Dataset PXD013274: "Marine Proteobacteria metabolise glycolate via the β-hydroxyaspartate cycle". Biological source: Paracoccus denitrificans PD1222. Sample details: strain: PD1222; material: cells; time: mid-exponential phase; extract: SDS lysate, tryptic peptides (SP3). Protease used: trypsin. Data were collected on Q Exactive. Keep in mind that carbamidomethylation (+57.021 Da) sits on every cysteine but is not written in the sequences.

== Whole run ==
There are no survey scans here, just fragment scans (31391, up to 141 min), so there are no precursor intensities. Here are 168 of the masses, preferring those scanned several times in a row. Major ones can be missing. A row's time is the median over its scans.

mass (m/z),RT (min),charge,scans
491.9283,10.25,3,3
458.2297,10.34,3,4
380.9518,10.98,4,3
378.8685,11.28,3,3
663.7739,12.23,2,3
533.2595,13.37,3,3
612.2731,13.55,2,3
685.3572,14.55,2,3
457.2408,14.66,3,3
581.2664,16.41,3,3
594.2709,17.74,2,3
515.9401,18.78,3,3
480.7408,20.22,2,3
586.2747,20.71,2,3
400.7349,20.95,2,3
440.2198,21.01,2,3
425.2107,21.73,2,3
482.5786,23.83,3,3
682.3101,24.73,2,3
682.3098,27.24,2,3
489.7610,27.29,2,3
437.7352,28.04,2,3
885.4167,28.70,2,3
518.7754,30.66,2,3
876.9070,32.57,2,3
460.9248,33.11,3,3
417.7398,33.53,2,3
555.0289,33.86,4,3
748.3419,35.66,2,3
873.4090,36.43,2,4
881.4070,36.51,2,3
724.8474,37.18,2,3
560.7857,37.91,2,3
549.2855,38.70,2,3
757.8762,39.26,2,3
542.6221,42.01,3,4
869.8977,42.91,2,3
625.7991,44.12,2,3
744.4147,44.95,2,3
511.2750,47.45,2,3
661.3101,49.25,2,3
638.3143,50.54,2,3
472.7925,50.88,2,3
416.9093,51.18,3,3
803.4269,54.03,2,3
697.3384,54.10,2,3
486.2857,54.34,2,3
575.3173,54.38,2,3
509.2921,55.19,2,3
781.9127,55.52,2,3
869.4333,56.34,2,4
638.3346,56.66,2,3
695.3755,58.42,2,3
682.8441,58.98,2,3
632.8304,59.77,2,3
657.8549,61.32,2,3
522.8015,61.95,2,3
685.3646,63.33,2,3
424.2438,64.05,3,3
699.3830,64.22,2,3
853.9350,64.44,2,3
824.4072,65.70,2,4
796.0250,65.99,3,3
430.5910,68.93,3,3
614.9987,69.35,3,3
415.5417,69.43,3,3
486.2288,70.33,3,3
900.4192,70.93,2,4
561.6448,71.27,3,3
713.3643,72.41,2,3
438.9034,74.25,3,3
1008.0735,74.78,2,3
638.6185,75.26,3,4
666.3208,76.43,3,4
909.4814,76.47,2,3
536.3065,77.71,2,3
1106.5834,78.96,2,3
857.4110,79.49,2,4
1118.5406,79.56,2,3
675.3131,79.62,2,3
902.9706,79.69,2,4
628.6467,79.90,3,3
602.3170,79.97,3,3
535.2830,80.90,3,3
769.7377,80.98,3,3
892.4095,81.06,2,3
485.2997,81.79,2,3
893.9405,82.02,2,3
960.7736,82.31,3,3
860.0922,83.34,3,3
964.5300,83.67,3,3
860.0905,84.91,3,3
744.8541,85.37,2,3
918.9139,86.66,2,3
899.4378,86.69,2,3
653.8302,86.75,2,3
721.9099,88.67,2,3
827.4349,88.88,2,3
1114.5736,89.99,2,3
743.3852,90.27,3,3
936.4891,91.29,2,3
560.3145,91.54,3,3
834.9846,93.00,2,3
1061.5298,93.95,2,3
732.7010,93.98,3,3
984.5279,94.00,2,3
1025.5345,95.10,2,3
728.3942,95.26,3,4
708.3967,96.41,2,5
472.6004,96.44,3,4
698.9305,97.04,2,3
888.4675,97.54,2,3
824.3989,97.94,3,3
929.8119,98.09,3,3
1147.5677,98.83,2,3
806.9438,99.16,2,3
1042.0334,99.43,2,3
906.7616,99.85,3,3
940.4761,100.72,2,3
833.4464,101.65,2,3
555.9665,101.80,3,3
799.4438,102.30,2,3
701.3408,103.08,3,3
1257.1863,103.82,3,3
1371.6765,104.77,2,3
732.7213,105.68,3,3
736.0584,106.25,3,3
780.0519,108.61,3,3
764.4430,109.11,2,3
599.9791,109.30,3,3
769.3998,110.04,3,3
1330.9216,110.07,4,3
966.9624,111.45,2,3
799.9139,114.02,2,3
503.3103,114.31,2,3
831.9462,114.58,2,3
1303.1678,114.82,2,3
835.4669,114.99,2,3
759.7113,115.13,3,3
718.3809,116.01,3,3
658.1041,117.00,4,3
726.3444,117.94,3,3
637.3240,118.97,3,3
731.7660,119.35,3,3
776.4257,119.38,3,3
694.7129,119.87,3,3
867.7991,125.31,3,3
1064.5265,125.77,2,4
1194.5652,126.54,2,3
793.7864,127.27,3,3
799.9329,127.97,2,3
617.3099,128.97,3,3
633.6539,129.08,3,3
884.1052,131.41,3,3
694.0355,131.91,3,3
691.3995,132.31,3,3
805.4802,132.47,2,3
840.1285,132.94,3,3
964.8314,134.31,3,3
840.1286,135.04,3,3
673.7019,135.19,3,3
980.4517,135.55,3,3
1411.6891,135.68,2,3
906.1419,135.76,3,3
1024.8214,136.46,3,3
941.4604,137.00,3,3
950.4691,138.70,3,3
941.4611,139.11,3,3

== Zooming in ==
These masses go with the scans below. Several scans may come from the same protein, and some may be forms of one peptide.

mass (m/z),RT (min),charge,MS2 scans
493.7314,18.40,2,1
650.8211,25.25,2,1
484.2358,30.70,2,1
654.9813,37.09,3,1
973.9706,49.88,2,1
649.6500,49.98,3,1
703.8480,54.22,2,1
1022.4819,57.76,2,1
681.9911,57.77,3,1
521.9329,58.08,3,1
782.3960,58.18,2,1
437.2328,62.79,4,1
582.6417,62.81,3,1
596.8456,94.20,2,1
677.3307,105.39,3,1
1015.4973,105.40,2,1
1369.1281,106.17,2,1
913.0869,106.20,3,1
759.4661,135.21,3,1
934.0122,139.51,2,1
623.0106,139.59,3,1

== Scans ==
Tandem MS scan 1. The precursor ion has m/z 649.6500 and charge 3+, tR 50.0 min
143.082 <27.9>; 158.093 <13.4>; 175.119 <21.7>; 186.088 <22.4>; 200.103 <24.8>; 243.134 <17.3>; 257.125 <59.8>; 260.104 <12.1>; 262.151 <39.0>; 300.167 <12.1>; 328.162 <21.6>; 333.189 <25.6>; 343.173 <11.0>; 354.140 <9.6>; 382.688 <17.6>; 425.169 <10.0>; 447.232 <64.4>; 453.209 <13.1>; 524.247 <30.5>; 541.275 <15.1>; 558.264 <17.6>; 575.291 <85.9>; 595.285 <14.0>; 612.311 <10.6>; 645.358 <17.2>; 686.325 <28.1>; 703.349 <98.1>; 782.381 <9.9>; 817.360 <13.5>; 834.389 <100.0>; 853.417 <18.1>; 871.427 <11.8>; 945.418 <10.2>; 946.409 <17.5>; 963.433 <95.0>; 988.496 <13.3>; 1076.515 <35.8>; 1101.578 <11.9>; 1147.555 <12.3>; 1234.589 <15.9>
Peak identities: 175.119 [y1] | 262.151 [y2] | 333.189 [y3] | 447.232 [y4] | 575.291 [y5] | 703.349 [y6] | 834.389 [y7] | 963.433 [y8] | 1076.515 [y9] | 1147.555 [y10] | 1234.589 [y11] | 143.082 [b2] | 257.125 [b3] | 328.162 [b4] | 541.275 [b7] | 612.311 [b8] | 871.427 [b11] | 158.093 [y1-NH3] | 558.264 [y5-NH3] | 686.325 [y6-NH3] | 343.173 [y6-H2O 2+] | 817.360 [y7-NH3] | 945.418 [y8-H2O] | 946.409 [y8-NH3] | 524.247 [b7-NH3] | 595.285 [b8-NH3] | 782.381 [b10-H2O] | 853.417 [b11-H2O] | 300.167 [a4] | 186.088 [internal AN] | 243.134 [internal LE]
Leading candidate: AANAGGVATSALEMQQNASR - near certain
From: Glutamate dehydrogenase (Pden_3872, A1B8U4)

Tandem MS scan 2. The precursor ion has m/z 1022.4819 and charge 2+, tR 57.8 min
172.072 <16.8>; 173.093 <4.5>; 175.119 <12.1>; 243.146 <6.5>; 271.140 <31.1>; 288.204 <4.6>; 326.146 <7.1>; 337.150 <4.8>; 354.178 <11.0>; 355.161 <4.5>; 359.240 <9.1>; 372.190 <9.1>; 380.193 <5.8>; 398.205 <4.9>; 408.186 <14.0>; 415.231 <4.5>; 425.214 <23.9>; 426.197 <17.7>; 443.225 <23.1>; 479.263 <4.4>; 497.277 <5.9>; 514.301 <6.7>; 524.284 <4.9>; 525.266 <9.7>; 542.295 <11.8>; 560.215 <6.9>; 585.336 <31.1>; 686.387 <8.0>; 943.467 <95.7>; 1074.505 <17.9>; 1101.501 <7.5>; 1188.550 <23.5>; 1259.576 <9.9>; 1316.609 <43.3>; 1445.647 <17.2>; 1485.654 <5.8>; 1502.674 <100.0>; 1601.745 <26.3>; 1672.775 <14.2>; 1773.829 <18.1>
Peak identities: 175.119 [y1] | 288.204 [y2] | 359.240 [y3] | 585.336 [y5] | 686.387 [y6] | 943.467 [y8] | 1074.505 [y9] | 1188.550 [y10] | 1316.609 [y12] | 1445.647 [y13] | 1502.674 [y14] | 1601.745 [y15] | 1672.775 [y16] | 1773.829 [y17] | 172.072 [b2] | 271.140 [b3] | 372.190 [b4] | 443.225 [b5] | 542.295 [b6] | 1101.501 [b12] | 1485.654 [y14-NH3] | 354.178 [b4-H2O] | 355.161 [b4-NH3] | 425.214 [b5-H2O] | 426.197 [b5-NH3] | 524.284 [b6-H2O] | 525.266 [b6-NH3] | 243.146 [a3] | 415.231 [a5] | 514.301 [a6] | 173.093 [internal TA]
Leading candidate: NGVTAVGEGANMPCTPEAIR - near certain
From: Glutamate dehydrogenase (Pden_3872, A1B8U4)

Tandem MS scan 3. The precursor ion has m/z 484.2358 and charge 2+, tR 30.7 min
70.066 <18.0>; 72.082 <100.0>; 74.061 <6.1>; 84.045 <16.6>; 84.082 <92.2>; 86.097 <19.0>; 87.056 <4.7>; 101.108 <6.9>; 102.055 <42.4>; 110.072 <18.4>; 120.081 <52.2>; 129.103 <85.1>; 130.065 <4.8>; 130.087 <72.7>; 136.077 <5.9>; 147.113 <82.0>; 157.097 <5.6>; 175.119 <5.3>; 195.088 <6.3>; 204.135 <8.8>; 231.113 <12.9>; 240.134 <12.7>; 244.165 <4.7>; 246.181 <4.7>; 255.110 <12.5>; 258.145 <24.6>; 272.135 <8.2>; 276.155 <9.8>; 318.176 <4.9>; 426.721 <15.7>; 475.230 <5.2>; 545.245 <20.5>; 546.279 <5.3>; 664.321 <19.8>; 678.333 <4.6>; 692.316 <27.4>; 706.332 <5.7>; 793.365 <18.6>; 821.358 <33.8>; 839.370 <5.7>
Peak identities: 147.113 [y1] | 276.155 [y2] | 426.721 [y6 2+] | 272.135 [b2] | 545.245 [b4] | 692.316 [b5] | 821.358 [b6] | 129.103 [y1-H2O] | 130.087 [y1-NH3] | 258.145 [y2-H2O] | 255.110 [b2-NH3] | 664.321 [a5] | 793.365 [a6] | 475.230 [prec-H2O 2+] | 84.045 [imm(E-H2O)] | 84.082 [imm(K-NH3)] | 101.108 [imm(K)] | 102.055 [imm(E)] | 120.081 [imm(F)]
Leading candidate: DRWSFEK - near certain
From: Glutamate dehydrogenase (Pden_3872, A1B8U4)

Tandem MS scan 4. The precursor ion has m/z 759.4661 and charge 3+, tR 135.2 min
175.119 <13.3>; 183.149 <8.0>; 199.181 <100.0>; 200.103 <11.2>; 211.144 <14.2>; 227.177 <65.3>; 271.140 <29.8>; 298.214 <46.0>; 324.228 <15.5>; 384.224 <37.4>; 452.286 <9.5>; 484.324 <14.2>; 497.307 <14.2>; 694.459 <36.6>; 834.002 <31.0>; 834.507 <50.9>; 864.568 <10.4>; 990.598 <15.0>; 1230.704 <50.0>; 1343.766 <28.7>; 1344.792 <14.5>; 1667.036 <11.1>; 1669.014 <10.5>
Peak identities: 175.119 [y1] | 484.324 [y4] | 694.459 [y6] | 864.568 [y8] | 1230.704 [y12] | 1343.766 [y13] | 834.002 [y16 2+] | 227.177 [b2] | 298.214 [b3] | 497.307 [b6] | 199.181 [a2] | 183.149 [internal LP-CO] | 200.103 [internal AAG] | 211.144 [internal LP] | 271.140 [internal AAGA] | 324.228 [internal LPL] | 834.507 [y16 2+ isotope]
Leading candidate: ILAAGALPLIIGGDHGIPIPVLR - very likely
From: Agmatinase (Pden_1151, A1B165)

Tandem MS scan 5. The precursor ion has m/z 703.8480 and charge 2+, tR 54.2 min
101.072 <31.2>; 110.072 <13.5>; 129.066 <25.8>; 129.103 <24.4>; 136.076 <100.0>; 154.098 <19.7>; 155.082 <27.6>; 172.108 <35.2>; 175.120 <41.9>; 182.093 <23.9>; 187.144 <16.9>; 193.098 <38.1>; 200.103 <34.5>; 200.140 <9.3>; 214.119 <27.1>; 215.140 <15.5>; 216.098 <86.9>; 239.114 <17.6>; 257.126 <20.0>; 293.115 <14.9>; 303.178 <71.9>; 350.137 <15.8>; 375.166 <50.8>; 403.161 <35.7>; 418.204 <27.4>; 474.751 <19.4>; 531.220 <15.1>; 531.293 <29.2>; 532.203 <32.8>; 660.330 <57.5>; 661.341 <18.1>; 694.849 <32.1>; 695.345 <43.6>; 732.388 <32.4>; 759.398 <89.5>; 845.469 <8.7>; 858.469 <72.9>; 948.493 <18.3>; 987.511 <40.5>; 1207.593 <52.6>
Peak identities: 175.120 [y1] | 303.178 [y3] | 418.204 [y4] | 531.293 [y5] | 660.330 [y6] | 759.398 [y7] | 858.469 [y8] | 987.511 [y9] | 1207.593 [y11] | 200.103 [b2] | 257.126 [b3] | 182.093 [b2-H2O] | 239.114 [b3-H2O] | 403.161 [b4-NH3] | 531.220 [b5-H2O] | 532.203 [b5-NH3] | 101.072 [a1] | 172.108 [a2] | 694.849 [prec-H2O 2+] | 695.345 [prec-NH3 2+] | 129.066 [internal AG] | 293.115 [internal YE] | 350.137 [internal GYE] | 136.076 [imm(Y)]
Leading candidate: QAGYEVVELDAGR - near certain
From: D-alanine--D-alanine ligase (ddl, A1BAL0)

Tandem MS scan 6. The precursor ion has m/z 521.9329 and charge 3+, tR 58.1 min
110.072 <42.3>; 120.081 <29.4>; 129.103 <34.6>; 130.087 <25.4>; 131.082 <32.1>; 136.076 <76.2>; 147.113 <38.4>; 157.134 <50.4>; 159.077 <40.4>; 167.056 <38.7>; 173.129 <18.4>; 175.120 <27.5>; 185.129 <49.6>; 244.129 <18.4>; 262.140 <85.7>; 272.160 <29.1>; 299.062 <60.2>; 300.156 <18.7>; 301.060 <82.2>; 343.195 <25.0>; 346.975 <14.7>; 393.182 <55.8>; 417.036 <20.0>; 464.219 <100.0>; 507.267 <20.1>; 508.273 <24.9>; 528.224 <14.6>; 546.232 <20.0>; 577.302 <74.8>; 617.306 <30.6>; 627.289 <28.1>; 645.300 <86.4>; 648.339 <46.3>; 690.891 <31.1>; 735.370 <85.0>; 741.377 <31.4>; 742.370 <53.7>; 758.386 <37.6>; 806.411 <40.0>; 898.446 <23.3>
Peak identities: 147.113 [y1] | 262.140 [y2] | 393.182 [y3] | 464.219 [y4] | 577.302 [y5] | 648.339 [y6] | 735.370 [y7] | 806.411 [y8] | 546.232 [b5] | 645.300 [b6] | 758.386 [b7] | 129.103 [y1-H2O] | 130.087 [y1-NH3] | 244.129 [y2-H2O] | 528.224 [b5-H2O] | 627.289 [b6-H2O] | 898.446 [b9-H2O] | 617.306 [a6] | 131.082 [internal AS-CO] | 157.134 [internal LA-CO] | 159.077 [internal AS] | 185.129 [internal LA] | 272.160 [internal LAS] | 343.195 [internal LASA] | 110.072 [imm(H)] | 136.076 [imm(Y)]
Leading candidate: YTHSGVLASALAMDK - near certain
From: D-alanine--D-alanine ligase (ddl, A1BAL0)

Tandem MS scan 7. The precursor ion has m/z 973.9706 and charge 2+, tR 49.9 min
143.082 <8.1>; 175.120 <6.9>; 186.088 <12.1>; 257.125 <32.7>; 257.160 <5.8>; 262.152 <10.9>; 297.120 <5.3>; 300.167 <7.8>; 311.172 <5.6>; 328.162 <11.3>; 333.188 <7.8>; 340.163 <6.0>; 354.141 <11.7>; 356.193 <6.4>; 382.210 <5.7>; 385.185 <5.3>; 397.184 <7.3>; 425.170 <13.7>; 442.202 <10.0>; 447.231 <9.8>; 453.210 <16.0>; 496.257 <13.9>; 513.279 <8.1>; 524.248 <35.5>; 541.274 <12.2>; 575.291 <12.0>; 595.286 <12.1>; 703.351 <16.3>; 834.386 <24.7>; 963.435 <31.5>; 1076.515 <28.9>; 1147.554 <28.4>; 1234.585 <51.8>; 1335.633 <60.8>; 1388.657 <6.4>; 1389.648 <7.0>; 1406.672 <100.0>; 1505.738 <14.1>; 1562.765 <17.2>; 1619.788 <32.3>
Same neutral mass as scan 1, in a different charge state and at about the same time. Recurring here: that scan's y4, y5, y6, y7, y8, y9, y10 and y11.
Peak identities: 175.120 [y1] | 262.152 [y2] | 333.188 [y3] | 447.231 [y4] | 575.291 [y5] | 703.351 [y6] | 834.386 [y7] | 963.435 [y8] | 1076.515 [y9] | 1147.554 [y10] | 1234.585 [y11] | 1335.633 [y12] | 1406.672 [y13] | 1505.738 [y14] | 1562.765 [y15] | 1619.788 [y16] | 143.082 [b2] | 257.125 [b3] | 328.162 [b4] | 385.185 [b5] | 442.202 [b6] | 541.274 [b7] | 1388.657 [y13-H2O] | 1389.648 [y13-NH3] | 524.248 [b7-NH3] | 595.286 [b8-NH3] | 300.167 [a4] | 513.279 [a7] | 186.088 [internal AN]
Leading candidate: AANAGGVATSALEMQQNASR - near certain
From: Glutamate dehydrogenase (Pden_3872, A1B8U4)

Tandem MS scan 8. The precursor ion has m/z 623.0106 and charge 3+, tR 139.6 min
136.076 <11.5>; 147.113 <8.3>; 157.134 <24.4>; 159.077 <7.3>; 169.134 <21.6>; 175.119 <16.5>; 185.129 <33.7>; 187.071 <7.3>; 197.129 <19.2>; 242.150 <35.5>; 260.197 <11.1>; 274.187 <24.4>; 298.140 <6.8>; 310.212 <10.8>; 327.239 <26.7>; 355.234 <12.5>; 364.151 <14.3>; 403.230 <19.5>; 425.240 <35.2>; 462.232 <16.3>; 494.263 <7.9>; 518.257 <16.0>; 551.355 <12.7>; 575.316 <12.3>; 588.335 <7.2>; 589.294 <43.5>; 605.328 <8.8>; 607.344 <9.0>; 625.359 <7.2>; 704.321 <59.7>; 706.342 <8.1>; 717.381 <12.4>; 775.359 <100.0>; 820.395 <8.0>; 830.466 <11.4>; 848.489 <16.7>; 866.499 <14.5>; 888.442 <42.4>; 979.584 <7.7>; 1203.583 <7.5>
Peak identities: 175.119 [y1] | 274.187 [y2] | 403.230 [y3] | 518.257 [y4] | 589.294 [y5] | 704.321 [y6] | 775.359 [y7] | 888.442 [y8] | 1203.583 [y11] | 185.129 [b2] | 242.150 [b3] | 355.234 [b4] | 551.355 [b6] | 866.499 [b9] | 979.584 [b10] | 848.489 [b9-H2O] | 157.134 [a2] | 327.239 [a4] | 159.077 [internal AD-CO] | 169.134 [internal PV-CO] | 187.071 [internal AD] | 197.129 [internal PV] | 310.212 [internal LPV] | 425.240 [internal PVLD] | 625.359 [internal PVLDSL]
Leading candidate: LAGLPVLDSLIADADEVR - near certain
From: D-alanine--D-alanine ligase (ddl, A1BAL0)

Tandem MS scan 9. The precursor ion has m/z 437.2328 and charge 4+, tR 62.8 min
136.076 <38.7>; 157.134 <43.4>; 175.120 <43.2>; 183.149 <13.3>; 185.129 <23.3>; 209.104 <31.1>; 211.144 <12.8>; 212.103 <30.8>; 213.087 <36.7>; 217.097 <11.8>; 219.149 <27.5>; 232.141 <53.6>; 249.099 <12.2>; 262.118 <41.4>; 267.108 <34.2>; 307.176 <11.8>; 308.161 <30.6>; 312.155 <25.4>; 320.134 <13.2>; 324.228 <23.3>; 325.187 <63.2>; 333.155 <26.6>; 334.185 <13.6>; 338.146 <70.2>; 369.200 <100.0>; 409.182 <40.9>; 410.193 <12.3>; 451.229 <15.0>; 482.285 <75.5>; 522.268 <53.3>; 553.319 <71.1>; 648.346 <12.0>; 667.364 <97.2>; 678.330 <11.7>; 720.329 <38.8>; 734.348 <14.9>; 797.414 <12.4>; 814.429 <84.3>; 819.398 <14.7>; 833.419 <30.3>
Peak identities: 175.120 [y1] | 232.141 [y2] | 369.200 [y3] | 482.285 [y4] | 553.319 [y5] | 667.364 [y6] | 334.185 [y6 2+] | 814.429 [y7] | 648.346 [y12 2+] | 185.129 [b2] | 451.229 [b4] | 522.268 [b5] | 734.348 [b7] | 833.419 [b8] | 797.414 [y7-NH3] | 157.134 [a2] | 209.104 [internal HA] | 213.087 [internal PD] | 249.099 [internal EH-H2O] | 262.118 [internal FN] | 267.108 [internal EH] | 312.155 [internal PDV] | 320.134 [internal AEH-H2O] | 333.155 [internal FNA] | 338.146 [internal AEH] | 409.182 [internal AEHA]
Leading candidate: LAEHAPDVVFNALHGR - near certain
From: D-alanine--D-alanine ligase (ddl, A1BAL0)

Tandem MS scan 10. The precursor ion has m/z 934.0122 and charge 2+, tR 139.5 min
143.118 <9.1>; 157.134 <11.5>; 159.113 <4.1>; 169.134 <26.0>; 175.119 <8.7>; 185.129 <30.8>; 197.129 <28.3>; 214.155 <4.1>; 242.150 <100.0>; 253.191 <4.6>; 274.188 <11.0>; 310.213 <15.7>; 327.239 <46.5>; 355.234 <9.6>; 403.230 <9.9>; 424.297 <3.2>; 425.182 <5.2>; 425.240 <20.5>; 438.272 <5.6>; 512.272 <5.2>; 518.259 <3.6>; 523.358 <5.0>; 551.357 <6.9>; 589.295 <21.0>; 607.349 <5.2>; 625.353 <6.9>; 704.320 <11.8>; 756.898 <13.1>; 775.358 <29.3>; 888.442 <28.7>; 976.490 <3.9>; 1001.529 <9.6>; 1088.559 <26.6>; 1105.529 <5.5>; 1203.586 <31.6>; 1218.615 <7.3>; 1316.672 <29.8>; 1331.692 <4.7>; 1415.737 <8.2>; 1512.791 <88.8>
Same neutral mass as scan 8, at another charge and at about the same time. Recurring here: that scan's y2, y3, y4, y5, y6, y7, y8 and y11.
Peak identities: 175.119 [y1] | 274.188 [y2] | 403.230 [y3] | 518.259 [y4] | 589.295 [y5] | 704.320 [y6] | 775.358 [y7] | 888.442 [y8] | 1001.529 [y9] | 1088.559 [y10] | 1203.586 [y11] | 1316.672 [y12] | 1415.737 [y13] | 1512.791 [y14] | 756.898 [y14 2+] | 185.129 [b2] | 242.150 [b3] | 355.234 [b4] | 551.357 [b6] | 157.134 [a2] | 214.155 [a3] | 327.239 [a4] | 523.358 [a6] | 169.134 [internal PV-CO] | 197.129 [internal PV] | 310.213 [internal LPV] | 425.240 [internal PVLD] | 512.272 [internal PVLDS] | 625.353 [internal PVLDSL]
Leading candidate: LAGLPVLDSLIADADEVR - near certain
From: D-alanine--D-alanine ligase (ddl, A1BAL0)

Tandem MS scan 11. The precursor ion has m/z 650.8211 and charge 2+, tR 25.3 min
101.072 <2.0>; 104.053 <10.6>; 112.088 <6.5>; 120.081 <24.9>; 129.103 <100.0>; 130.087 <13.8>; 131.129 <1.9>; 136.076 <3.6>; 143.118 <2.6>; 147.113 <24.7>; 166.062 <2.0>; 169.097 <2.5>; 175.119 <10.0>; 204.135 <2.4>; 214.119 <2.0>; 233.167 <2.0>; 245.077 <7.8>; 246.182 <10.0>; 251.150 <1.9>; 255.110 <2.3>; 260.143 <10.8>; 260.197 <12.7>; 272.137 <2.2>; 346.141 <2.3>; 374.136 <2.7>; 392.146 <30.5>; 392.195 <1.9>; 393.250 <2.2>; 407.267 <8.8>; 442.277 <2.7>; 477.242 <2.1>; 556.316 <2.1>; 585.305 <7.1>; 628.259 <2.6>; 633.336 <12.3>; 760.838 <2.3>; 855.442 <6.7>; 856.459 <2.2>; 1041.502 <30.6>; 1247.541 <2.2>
Peak identities: 147.113 [y1] | 246.182 [y2] | 393.250 [y3] | 556.316 [y4] | 855.442 [y8] | 1041.502 [y10] | 585.305 [y11 2+] | 260.143 [b2] | 129.103 [y1-H2O] | 130.087 [y1-NH3] | 104.053 [imm(M)] | 120.081 [imm(F)] | 136.076 [imm(Y)]
Leading candidate: MKGEGNGAYFVK - near certain
From: Glutamate dehydrogenase (Pden_3872, A1B8U4)

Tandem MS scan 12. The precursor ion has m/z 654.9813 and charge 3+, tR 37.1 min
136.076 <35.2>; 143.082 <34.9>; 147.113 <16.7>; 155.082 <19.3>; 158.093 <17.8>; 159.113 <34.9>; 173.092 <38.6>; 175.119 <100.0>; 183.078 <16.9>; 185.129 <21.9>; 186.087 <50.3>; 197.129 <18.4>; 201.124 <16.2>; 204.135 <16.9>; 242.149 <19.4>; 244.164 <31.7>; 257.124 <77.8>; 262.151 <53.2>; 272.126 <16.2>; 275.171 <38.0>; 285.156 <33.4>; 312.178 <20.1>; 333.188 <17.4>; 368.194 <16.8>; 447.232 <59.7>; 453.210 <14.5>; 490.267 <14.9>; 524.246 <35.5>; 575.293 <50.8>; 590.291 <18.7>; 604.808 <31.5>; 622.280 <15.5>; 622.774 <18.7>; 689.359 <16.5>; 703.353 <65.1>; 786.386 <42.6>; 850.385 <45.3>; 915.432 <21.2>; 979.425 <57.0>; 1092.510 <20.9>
Against scan 1, this peptide measures about 15.99 Da heavier. The peaks in common include scan 1's b2, b3, y1, y2, y3, y4, y5 and y6. Shifted by that mass: scan 1's y7 to 850.385, y8 to 979.425, y9 to 1092.510.
Peak identities: 175.119 [y1] | 262.151 [y2] | 333.188 [y3] | 447.232 [y4] | 575.293 [y5] | 703.353 [y6] | 850.385 [y7] | 979.425 [y8] | 1092.510 [y9] | 143.082 [b2] | 257.124 [b3] | 158.093 [y1-NH3] | 786.386 [y7-CH4SO] | 915.432 [y8-CH4SO] | 524.246 [b7-NH3] | 155.082 [internal AT-H2O] | 173.092 [internal AT] | 185.129 [internal AL] | 186.087 [internal AN] | 285.156 [internal AGGV]
Leading candidate: AANAGGVATSALEM(+15.99)QQNASR - near certain
From: Glutamate dehydrogenase (Pden_3872, A1B8U4)

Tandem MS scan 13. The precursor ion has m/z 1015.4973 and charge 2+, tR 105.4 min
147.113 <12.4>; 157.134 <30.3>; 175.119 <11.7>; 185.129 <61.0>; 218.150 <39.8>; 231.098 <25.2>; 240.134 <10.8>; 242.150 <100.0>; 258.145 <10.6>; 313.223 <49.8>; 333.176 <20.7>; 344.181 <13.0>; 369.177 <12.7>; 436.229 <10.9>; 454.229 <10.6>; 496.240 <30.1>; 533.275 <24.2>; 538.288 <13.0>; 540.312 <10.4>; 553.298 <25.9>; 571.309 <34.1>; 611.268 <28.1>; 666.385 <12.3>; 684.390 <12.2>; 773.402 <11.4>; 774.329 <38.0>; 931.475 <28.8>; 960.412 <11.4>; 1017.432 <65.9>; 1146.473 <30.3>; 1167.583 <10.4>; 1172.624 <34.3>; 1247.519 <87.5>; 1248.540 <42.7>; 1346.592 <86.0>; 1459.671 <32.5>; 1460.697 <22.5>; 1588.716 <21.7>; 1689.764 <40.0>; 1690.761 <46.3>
Peak identities: 147.113 [y1] | 218.150 [y2] | 333.176 [y3] | 496.240 [y4] | 611.268 [y5] | 774.329 [y6] | 960.412 [y7] | 1017.432 [y8] | 1146.473 [y9] | 1247.519 [y10] | 1346.592 [y11] | 1459.671 [y12] | 1588.716 [y13] | 1689.764 [y14] | 185.129 [b2] | 242.150 [b3] | 571.309 [b6] | 684.390 [b7] | 553.298 [b6-H2O] | 666.385 [b7-H2O] | 157.134 [a2] | 231.098 [internal TE] | 240.134 [internal GVT-H2O] | 258.145 [internal GVT] | 344.181 [internal TEI] | 1690.761 [y14 isotope]
Leading candidate: ALGVTEIVTEGWYDYDAK - very likely
From: D-alanine--D-alanine ligase (ddl, A1BAL0)

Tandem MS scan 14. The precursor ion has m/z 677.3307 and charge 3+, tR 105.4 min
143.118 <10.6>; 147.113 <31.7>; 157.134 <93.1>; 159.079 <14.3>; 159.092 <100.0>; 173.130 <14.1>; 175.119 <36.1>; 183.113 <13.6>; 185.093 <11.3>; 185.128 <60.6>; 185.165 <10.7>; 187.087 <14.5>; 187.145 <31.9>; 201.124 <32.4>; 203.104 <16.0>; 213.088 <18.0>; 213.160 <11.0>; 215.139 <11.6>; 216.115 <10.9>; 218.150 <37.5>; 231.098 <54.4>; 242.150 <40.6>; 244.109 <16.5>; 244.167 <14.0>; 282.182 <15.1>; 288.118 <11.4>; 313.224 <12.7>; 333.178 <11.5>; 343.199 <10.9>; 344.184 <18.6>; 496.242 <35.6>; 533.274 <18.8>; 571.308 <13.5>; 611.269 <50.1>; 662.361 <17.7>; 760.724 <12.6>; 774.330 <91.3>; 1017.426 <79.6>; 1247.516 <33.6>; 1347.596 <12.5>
The same neutral mass as scan 13, in a different charge state and at about the same time. Recurring here: that scan's y1, y2, y3, y4, y5, y6, y8 and y10.
Peak identities: 147.113 [y1] | 218.150 [y2] | 333.178 [y3] | 496.242 [y4] | 611.269 [y5] | 774.330 [y6] | 1017.426 [y8] | 1247.516 [y10] | 185.128 [b2] | 242.150 [b3] | 571.308 [b6] | 201.124 [y2-NH3] | 157.134 [a2] | 185.165 [internal IV-CO] | 203.104 [internal TE-CO] | 213.088 [internal TE-H2O] | 213.160 [internal IV] | 216.115 [internal GW-CO] | 231.098 [internal TE] | 244.109 [internal GW] | 288.118 [internal TEG] | 344.184 [internal TEI] | 159.092 [imm(W)]
Leading candidate: ALGVTEIVTEGWYDYDAK - near certain
From: D-alanine--D-alanine ligase (ddl, A1BAL0)

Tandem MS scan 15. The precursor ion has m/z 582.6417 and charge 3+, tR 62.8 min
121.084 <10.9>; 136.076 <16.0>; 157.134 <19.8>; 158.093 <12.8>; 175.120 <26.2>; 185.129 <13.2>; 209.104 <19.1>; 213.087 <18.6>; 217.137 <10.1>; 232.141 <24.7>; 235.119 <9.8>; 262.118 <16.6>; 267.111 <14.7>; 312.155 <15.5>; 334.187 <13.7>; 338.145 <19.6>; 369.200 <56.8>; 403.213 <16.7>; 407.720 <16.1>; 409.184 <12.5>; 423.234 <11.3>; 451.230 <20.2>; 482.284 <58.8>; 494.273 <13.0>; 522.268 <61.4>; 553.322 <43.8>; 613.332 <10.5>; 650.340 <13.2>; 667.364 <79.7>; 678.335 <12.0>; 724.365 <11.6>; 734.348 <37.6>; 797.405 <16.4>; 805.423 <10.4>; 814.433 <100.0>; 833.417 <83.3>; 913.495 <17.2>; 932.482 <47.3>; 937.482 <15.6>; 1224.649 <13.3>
The same neutral mass as scan 9, in a different charge state and at about the same time. The peaks in common include that scan's y1, y2, y3, y4, y5, y6, y6 2+ and y7.
Peak identities: 175.120 [y1] | 232.141 [y2] | 369.200 [y3] | 482.284 [y4] | 553.322 [y5] | 667.364 [y6] | 334.187 [y6 2+] | 814.433 [y7] | 407.720 [y7 2+] | 913.495 [y8] | 1224.649 [y11] | 185.129 [b2] | 451.230 [b4] | 522.268 [b5] | 734.348 [b7] | 833.417 [b8] | 932.482 [b9] | 158.093 [y1-NH3] | 650.340 [y6-NH3] | 797.405 [y7-NH3] | 157.134 [a2] | 423.234 [a4] | 494.273 [a5] | 805.423 [a8] | 209.104 [internal HA] | 213.087 [internal PD] | 262.118 [internal FN] | 267.111 [internal EH] | 312.155 [internal PDV] | 338.145 [internal AEH] | 409.184 [internal AEHA]
Leading candidate: LAEHAPDVVFNALHGR - near certain
From: D-alanine--D-alanine ligase (ddl, A1BAL0)

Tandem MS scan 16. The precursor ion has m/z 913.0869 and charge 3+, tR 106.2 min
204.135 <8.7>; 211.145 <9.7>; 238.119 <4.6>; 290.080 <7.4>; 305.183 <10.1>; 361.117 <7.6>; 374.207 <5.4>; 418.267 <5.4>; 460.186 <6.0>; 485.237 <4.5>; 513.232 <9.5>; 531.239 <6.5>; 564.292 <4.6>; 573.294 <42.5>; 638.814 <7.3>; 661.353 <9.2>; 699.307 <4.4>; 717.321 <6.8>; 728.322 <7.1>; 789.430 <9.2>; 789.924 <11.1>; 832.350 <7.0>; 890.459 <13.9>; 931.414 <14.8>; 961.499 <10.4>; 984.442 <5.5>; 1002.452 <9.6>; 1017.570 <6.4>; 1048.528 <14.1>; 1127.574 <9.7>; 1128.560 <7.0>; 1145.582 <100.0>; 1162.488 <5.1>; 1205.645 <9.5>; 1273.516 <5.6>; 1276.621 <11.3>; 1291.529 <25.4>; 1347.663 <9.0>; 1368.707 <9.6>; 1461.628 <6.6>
Peak identities: 204.135 [y2] | 305.183 [y3] | 418.267 [y4] | 661.353 [y6] | 890.459 [y8] | 961.499 [y9] | 1048.528 [y10] | 1145.582 [y11] | 573.294 [y11 2+] | 1276.621 [y12] | 638.814 [y12 2+] | 1347.663 [y13] | 531.239 [b6] | 717.321 [b7] | 832.350 [b8] | 931.414 [b9] | 1002.452 [b10] | 1162.488 [b11] | 1291.529 [b12] | 1461.628 [b14] | 1127.574 [y11-H2O] | 1128.560 [y11-NH3] | 564.292 [y11-H2O 2+] | 513.232 [b6-H2O] | 699.307 [b7-H2O] | 984.442 [b10-H2O] | 1273.516 [b12-H2O] | 290.080 [internal CE] | 361.117 [internal ACE] | 460.186 [internal VACE] | 485.237 [internal QNEL]
Leading candidate: SGEGSIWDVACEVAMPSATQNELTGK - near certain
From: Glutamate dehydrogenase (Pden_3872, A1B8U4)

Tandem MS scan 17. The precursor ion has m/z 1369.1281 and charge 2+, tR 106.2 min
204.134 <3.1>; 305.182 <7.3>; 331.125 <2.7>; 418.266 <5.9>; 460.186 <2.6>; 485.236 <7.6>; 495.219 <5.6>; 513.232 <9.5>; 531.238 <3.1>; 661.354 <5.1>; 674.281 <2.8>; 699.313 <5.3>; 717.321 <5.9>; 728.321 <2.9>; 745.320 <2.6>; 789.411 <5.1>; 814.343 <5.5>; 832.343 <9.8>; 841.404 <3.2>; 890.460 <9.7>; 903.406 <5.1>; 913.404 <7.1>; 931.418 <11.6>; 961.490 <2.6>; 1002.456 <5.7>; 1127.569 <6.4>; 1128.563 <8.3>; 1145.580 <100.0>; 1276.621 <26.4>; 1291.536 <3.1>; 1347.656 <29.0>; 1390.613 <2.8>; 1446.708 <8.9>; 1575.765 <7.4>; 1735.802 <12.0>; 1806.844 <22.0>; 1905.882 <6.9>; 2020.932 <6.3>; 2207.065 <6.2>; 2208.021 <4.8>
Same neutral mass as scan 16, at another charge and at about the same time. Shared peaks include scan 16's y3, y4, y6, y8, y9, y11, y12 and y13.
Peak identities: 204.134 [y2] | 305.182 [y3] | 418.266 [y4] | 661.354 [y6] | 789.411 [y7] | 890.460 [y8] | 961.490 [y9] | 1145.580 [y11] | 1276.621 [y12] | 1347.656 [y13] | 1446.708 [y14] | 1575.765 [y15] | 1735.802 [y16] | 1806.844 [y17] | 1905.882 [y18] | 2020.932 [y19] | 331.125 [b4] | 531.238 [b6] | 717.321 [b7] | 832.343 [b8] | 931.418 [b9] | 1002.456 [b10] | 1291.536 [b12] | 1390.613 [b13] | 1127.569 [y11-H2O] | 1128.563 [y11-NH3] | 513.232 [b6-H2O] | 699.313 [b7-H2O] | 814.343 [b8-H2O] | 913.404 [b9-H2O] | 460.186 [internal VACE] | 485.236 [internal QNEL]
Leading candidate: SGEGSIWDVACEVAMPSATQNELTGK - near certain
From: Glutamate dehydrogenase (Pden_3872, A1B8U4)

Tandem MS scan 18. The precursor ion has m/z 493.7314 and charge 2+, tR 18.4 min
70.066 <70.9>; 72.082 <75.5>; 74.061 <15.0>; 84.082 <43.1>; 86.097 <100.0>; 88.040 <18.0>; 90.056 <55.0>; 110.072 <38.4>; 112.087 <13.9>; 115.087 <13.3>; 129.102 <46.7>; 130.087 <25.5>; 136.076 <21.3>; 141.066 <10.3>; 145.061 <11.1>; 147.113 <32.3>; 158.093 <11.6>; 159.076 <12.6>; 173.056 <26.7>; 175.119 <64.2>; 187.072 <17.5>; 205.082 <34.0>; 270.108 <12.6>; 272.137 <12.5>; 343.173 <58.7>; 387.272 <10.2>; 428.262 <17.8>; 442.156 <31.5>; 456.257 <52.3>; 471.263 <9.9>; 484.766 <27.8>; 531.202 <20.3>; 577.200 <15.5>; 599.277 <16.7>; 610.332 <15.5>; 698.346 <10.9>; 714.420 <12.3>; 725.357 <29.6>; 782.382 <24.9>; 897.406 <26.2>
Peak identities: 90.056 [y1] | 205.082 [y2] | 531.202 [y6] | 187.072 [b2] | 343.173 [b3] | 456.257 [b4] | 610.332 [b6] | 725.357 [b7] | 782.382 [b8] | 897.406 [b9] | 159.076 [a2] | 428.262 [a4] | 145.061 [internal GD-CO] | 173.056 [internal GD] | 270.108 [internal PGD] | 272.137 [internal DR] | 442.156 [internal PGDGD] | 70.066 [imm(P)] | 86.097 [imm(L/I)] | 88.040 [imm(D)] | 112.087 [imm(R-NH3)]
Leading candidate: ADRLPGDGDA - near certain
From: Multisubunit potassium/proton antiporter, PhaC subunit (Pden_0698, A1AZW6)

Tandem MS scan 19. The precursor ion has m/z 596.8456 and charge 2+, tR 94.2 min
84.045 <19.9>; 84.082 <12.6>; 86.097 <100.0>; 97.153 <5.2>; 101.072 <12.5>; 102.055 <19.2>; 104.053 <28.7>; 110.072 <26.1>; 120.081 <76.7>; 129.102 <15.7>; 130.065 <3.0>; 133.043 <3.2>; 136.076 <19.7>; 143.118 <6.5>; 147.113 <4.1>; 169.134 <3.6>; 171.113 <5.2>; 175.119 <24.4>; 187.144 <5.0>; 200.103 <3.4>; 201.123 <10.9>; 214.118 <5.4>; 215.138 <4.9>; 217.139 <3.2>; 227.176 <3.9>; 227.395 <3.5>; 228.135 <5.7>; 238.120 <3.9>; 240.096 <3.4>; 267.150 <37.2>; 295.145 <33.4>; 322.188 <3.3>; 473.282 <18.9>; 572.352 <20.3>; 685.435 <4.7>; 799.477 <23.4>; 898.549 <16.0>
Peak identities: 175.119 [y1] | 473.282 [y5] | 572.352 [y6] | 685.435 [y7] | 799.477 [y8] | 898.549 [y9] | 295.145 [b2] | 267.150 [a2] | 143.118 [internal AV-CO] | 171.113 [internal AV] | 200.103 [internal GAA] | 214.118 [internal VN] | 228.135 [internal NL] | 86.097 [imm(L/I)] | 120.081 [imm(F)]
Leading candidate: FFVNLVGAAVR - near certain
From: Agmatinase (Pden_1151, A1B165)

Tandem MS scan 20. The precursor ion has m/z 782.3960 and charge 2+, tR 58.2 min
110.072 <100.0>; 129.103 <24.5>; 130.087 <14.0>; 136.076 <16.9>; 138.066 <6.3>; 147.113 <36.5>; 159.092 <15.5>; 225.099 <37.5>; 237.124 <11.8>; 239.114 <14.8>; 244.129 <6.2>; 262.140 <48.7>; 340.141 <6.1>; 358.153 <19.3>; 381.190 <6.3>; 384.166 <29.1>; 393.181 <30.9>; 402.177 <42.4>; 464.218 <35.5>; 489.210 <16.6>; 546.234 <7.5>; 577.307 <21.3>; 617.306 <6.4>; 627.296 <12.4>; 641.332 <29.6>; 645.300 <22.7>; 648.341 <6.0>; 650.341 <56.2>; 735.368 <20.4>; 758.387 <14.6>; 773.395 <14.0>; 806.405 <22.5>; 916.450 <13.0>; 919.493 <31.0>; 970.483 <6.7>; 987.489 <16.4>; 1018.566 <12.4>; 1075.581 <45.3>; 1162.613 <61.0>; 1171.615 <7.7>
The same neutral mass as scan 6, at another charge and at about the same time. Shared peaks include that scan's y1, y2, y3, y4, y5, y6, y7 and y8.
Peak identities: 147.113 [y1] | 262.140 [y2] | 393.181 [y3] | 464.218 [y4] | 577.307 [y5] | 648.341 [y6] | 735.368 [y7] | 806.405 [y8] | 919.493 [y9] | 1018.566 [y10] | 1075.581 [y11] | 1162.613 [y12] | 650.341 [y13 2+] | 402.177 [b3] | 489.210 [b4] | 546.234 [b5] | 645.300 [b6] | 758.387 [b7] | 916.450 [b9] | 987.489 [b10] | 1171.615 [b12] | 129.103 [y1-H2O] | 130.087 [y1-NH3] | 244.129 [y2-H2O] | 641.332 [y13-H2O 2+] | 384.166 [b3-H2O] | 627.296 [b6-H2O] | 237.124 [a2] | 617.306 [a6] | 773.395 [prec-H2O 2+] | 225.099 [internal HS] | 239.114 [internal TH] | 381.190 [internal HSGV] | 110.072 [imm(H)] | 136.076 [imm(Y)]
Leading candidate: YTHSGVLASALAMDK - near certain
From: D-alanine--D-alanine ligase (ddl, A1BAL0)

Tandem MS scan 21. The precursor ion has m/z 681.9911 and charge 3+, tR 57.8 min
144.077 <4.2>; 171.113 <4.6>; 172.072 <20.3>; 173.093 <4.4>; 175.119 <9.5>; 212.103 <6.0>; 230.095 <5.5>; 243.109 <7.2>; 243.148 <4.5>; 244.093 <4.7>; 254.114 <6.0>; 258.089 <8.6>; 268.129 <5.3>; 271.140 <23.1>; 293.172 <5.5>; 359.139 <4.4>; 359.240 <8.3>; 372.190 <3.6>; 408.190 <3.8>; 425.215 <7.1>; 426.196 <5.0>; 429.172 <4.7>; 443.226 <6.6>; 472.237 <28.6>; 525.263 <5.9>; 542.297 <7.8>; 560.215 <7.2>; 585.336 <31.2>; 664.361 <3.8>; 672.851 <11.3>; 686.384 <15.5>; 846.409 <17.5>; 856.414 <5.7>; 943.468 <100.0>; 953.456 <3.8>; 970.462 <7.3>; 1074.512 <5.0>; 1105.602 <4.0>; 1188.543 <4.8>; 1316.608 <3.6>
Same neutral mass as scan 2, in a different charge state and at about the same time. Recurring here: scan 2's y1, y3, y5, y6, y8, y9, y10 and y12.
Peak identities: 175.119 [y1] | 359.240 [y3] | 585.336 [y5] | 293.172 [y5 2+] | 686.384 [y6] | 846.409 [y7] | 943.468 [y8] | 472.237 [y8 2+] | 1074.512 [y9] | 1188.543 [y10] | 1316.608 [y12] | 172.072 [b2] | 271.140 [b3] | 372.190 [b4] | 443.226 [b5] | 542.297 [b6] | 856.414 [b10] | 970.462 [b11] | 254.114 [b3-NH3] | 425.215 [b5-H2O] | 426.196 [b5-NH3] | 525.263 [b6-NH3] | 144.077 [a2] | 243.148 [a3] | 171.113 [internal AV] | 173.093 [internal TA] | 230.095 [internal PC-CO] | 243.109 [internal GAN] | 244.093 [internal GEG] | 258.089 [internal PC] | 359.139 [internal PCT]
Leading candidate: NGVTAVGEGANMPCTPEAIR - near certain
From: Glutamate dehydrogenase (Pden_3872, A1B8U4)

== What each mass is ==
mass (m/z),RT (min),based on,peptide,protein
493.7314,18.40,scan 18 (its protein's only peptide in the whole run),ADRLPGDGDA,"Multisubunit potassium/proton antiporter, PhaC subunit (A1AZW6) (rests on one peptide)"
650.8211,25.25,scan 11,MKGEGNGAYFVK,Glutamate dehydrogenase (A1B8U4)
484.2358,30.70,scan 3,DRWSFEK,Glutamate dehydrogenase (A1B8U4)
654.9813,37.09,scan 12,AANAGGVATSALEM(+15.99)QQNASR,Glutamate dehydrogenase (A1B8U4)
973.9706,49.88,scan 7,AANAGGVATSALEMQQNASR,Glutamate dehydrogenase (A1B8U4)
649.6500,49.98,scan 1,AANAGGVATSALEMQQNASR,Glutamate dehydrogenase (A1B8U4)
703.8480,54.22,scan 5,QAGYEVVELDAGR,ddl
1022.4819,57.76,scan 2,NGVTAVGEGANMPCTPEAIR,Glutamate dehydrogenase (A1B8U4)
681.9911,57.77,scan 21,NGVTAVGEGANMPCTPEAIR,Glutamate dehydrogenase (A1B8U4)
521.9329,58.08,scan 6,YTHSGVLASALAMDK,ddl
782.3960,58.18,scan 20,YTHSGVLASALAMDK,ddl
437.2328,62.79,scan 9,LAEHAPDVVFNALHGR,ddl
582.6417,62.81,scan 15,LAEHAPDVVFNALHGR,ddl
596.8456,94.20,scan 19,FFVNLVGAAVR,Agmatinase (A1B165)
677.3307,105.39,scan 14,ALGVTEIVTEGWYDYDAK,ddl
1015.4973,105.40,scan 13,ALGVTEIVTEGWYDYDAK,ddl
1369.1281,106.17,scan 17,SGEGSIWDVACEVAMPSATQNELTGK,Glutamate dehydrogenase (A1B8U4)
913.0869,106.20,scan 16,SGEGSIWDVACEVAMPSATQNELTGK,Glutamate dehydrogenase (A1B8U4)
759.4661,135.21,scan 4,ILAAGALPLIIGGDHGIPIPVLR,Agmatinase (A1B165)
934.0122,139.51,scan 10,LAGLPVLDSLIADADEVR,ddl
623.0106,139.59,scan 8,LAGLPVLDSLIADADEVR,ddl

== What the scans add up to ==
- Scans 1, 2, 3, 7, 11, 12, 16, 17 and 21: 5 peptides of Glutamate dehydrogenase (Pden_3872, A1B8U4). These scans cover residues 298-335, 343-362 and 376-402 of its 453 residues.
- Scans 4 and 19: 2 peptides of Agmatinase (Pden_1151, A1B165). These scans cover residues 116-138 and 302-312 of its 329 residues.
- Scans 5, 6, 8, 9, 10, 13, 14, 15 and 20: 5 peptides of D-alanine--D-alanine ligase (ddl, A1BAL0). These scans cover residues 43-55, 61-76, 94-108, 117-134 and 197-214 of its 311 residues.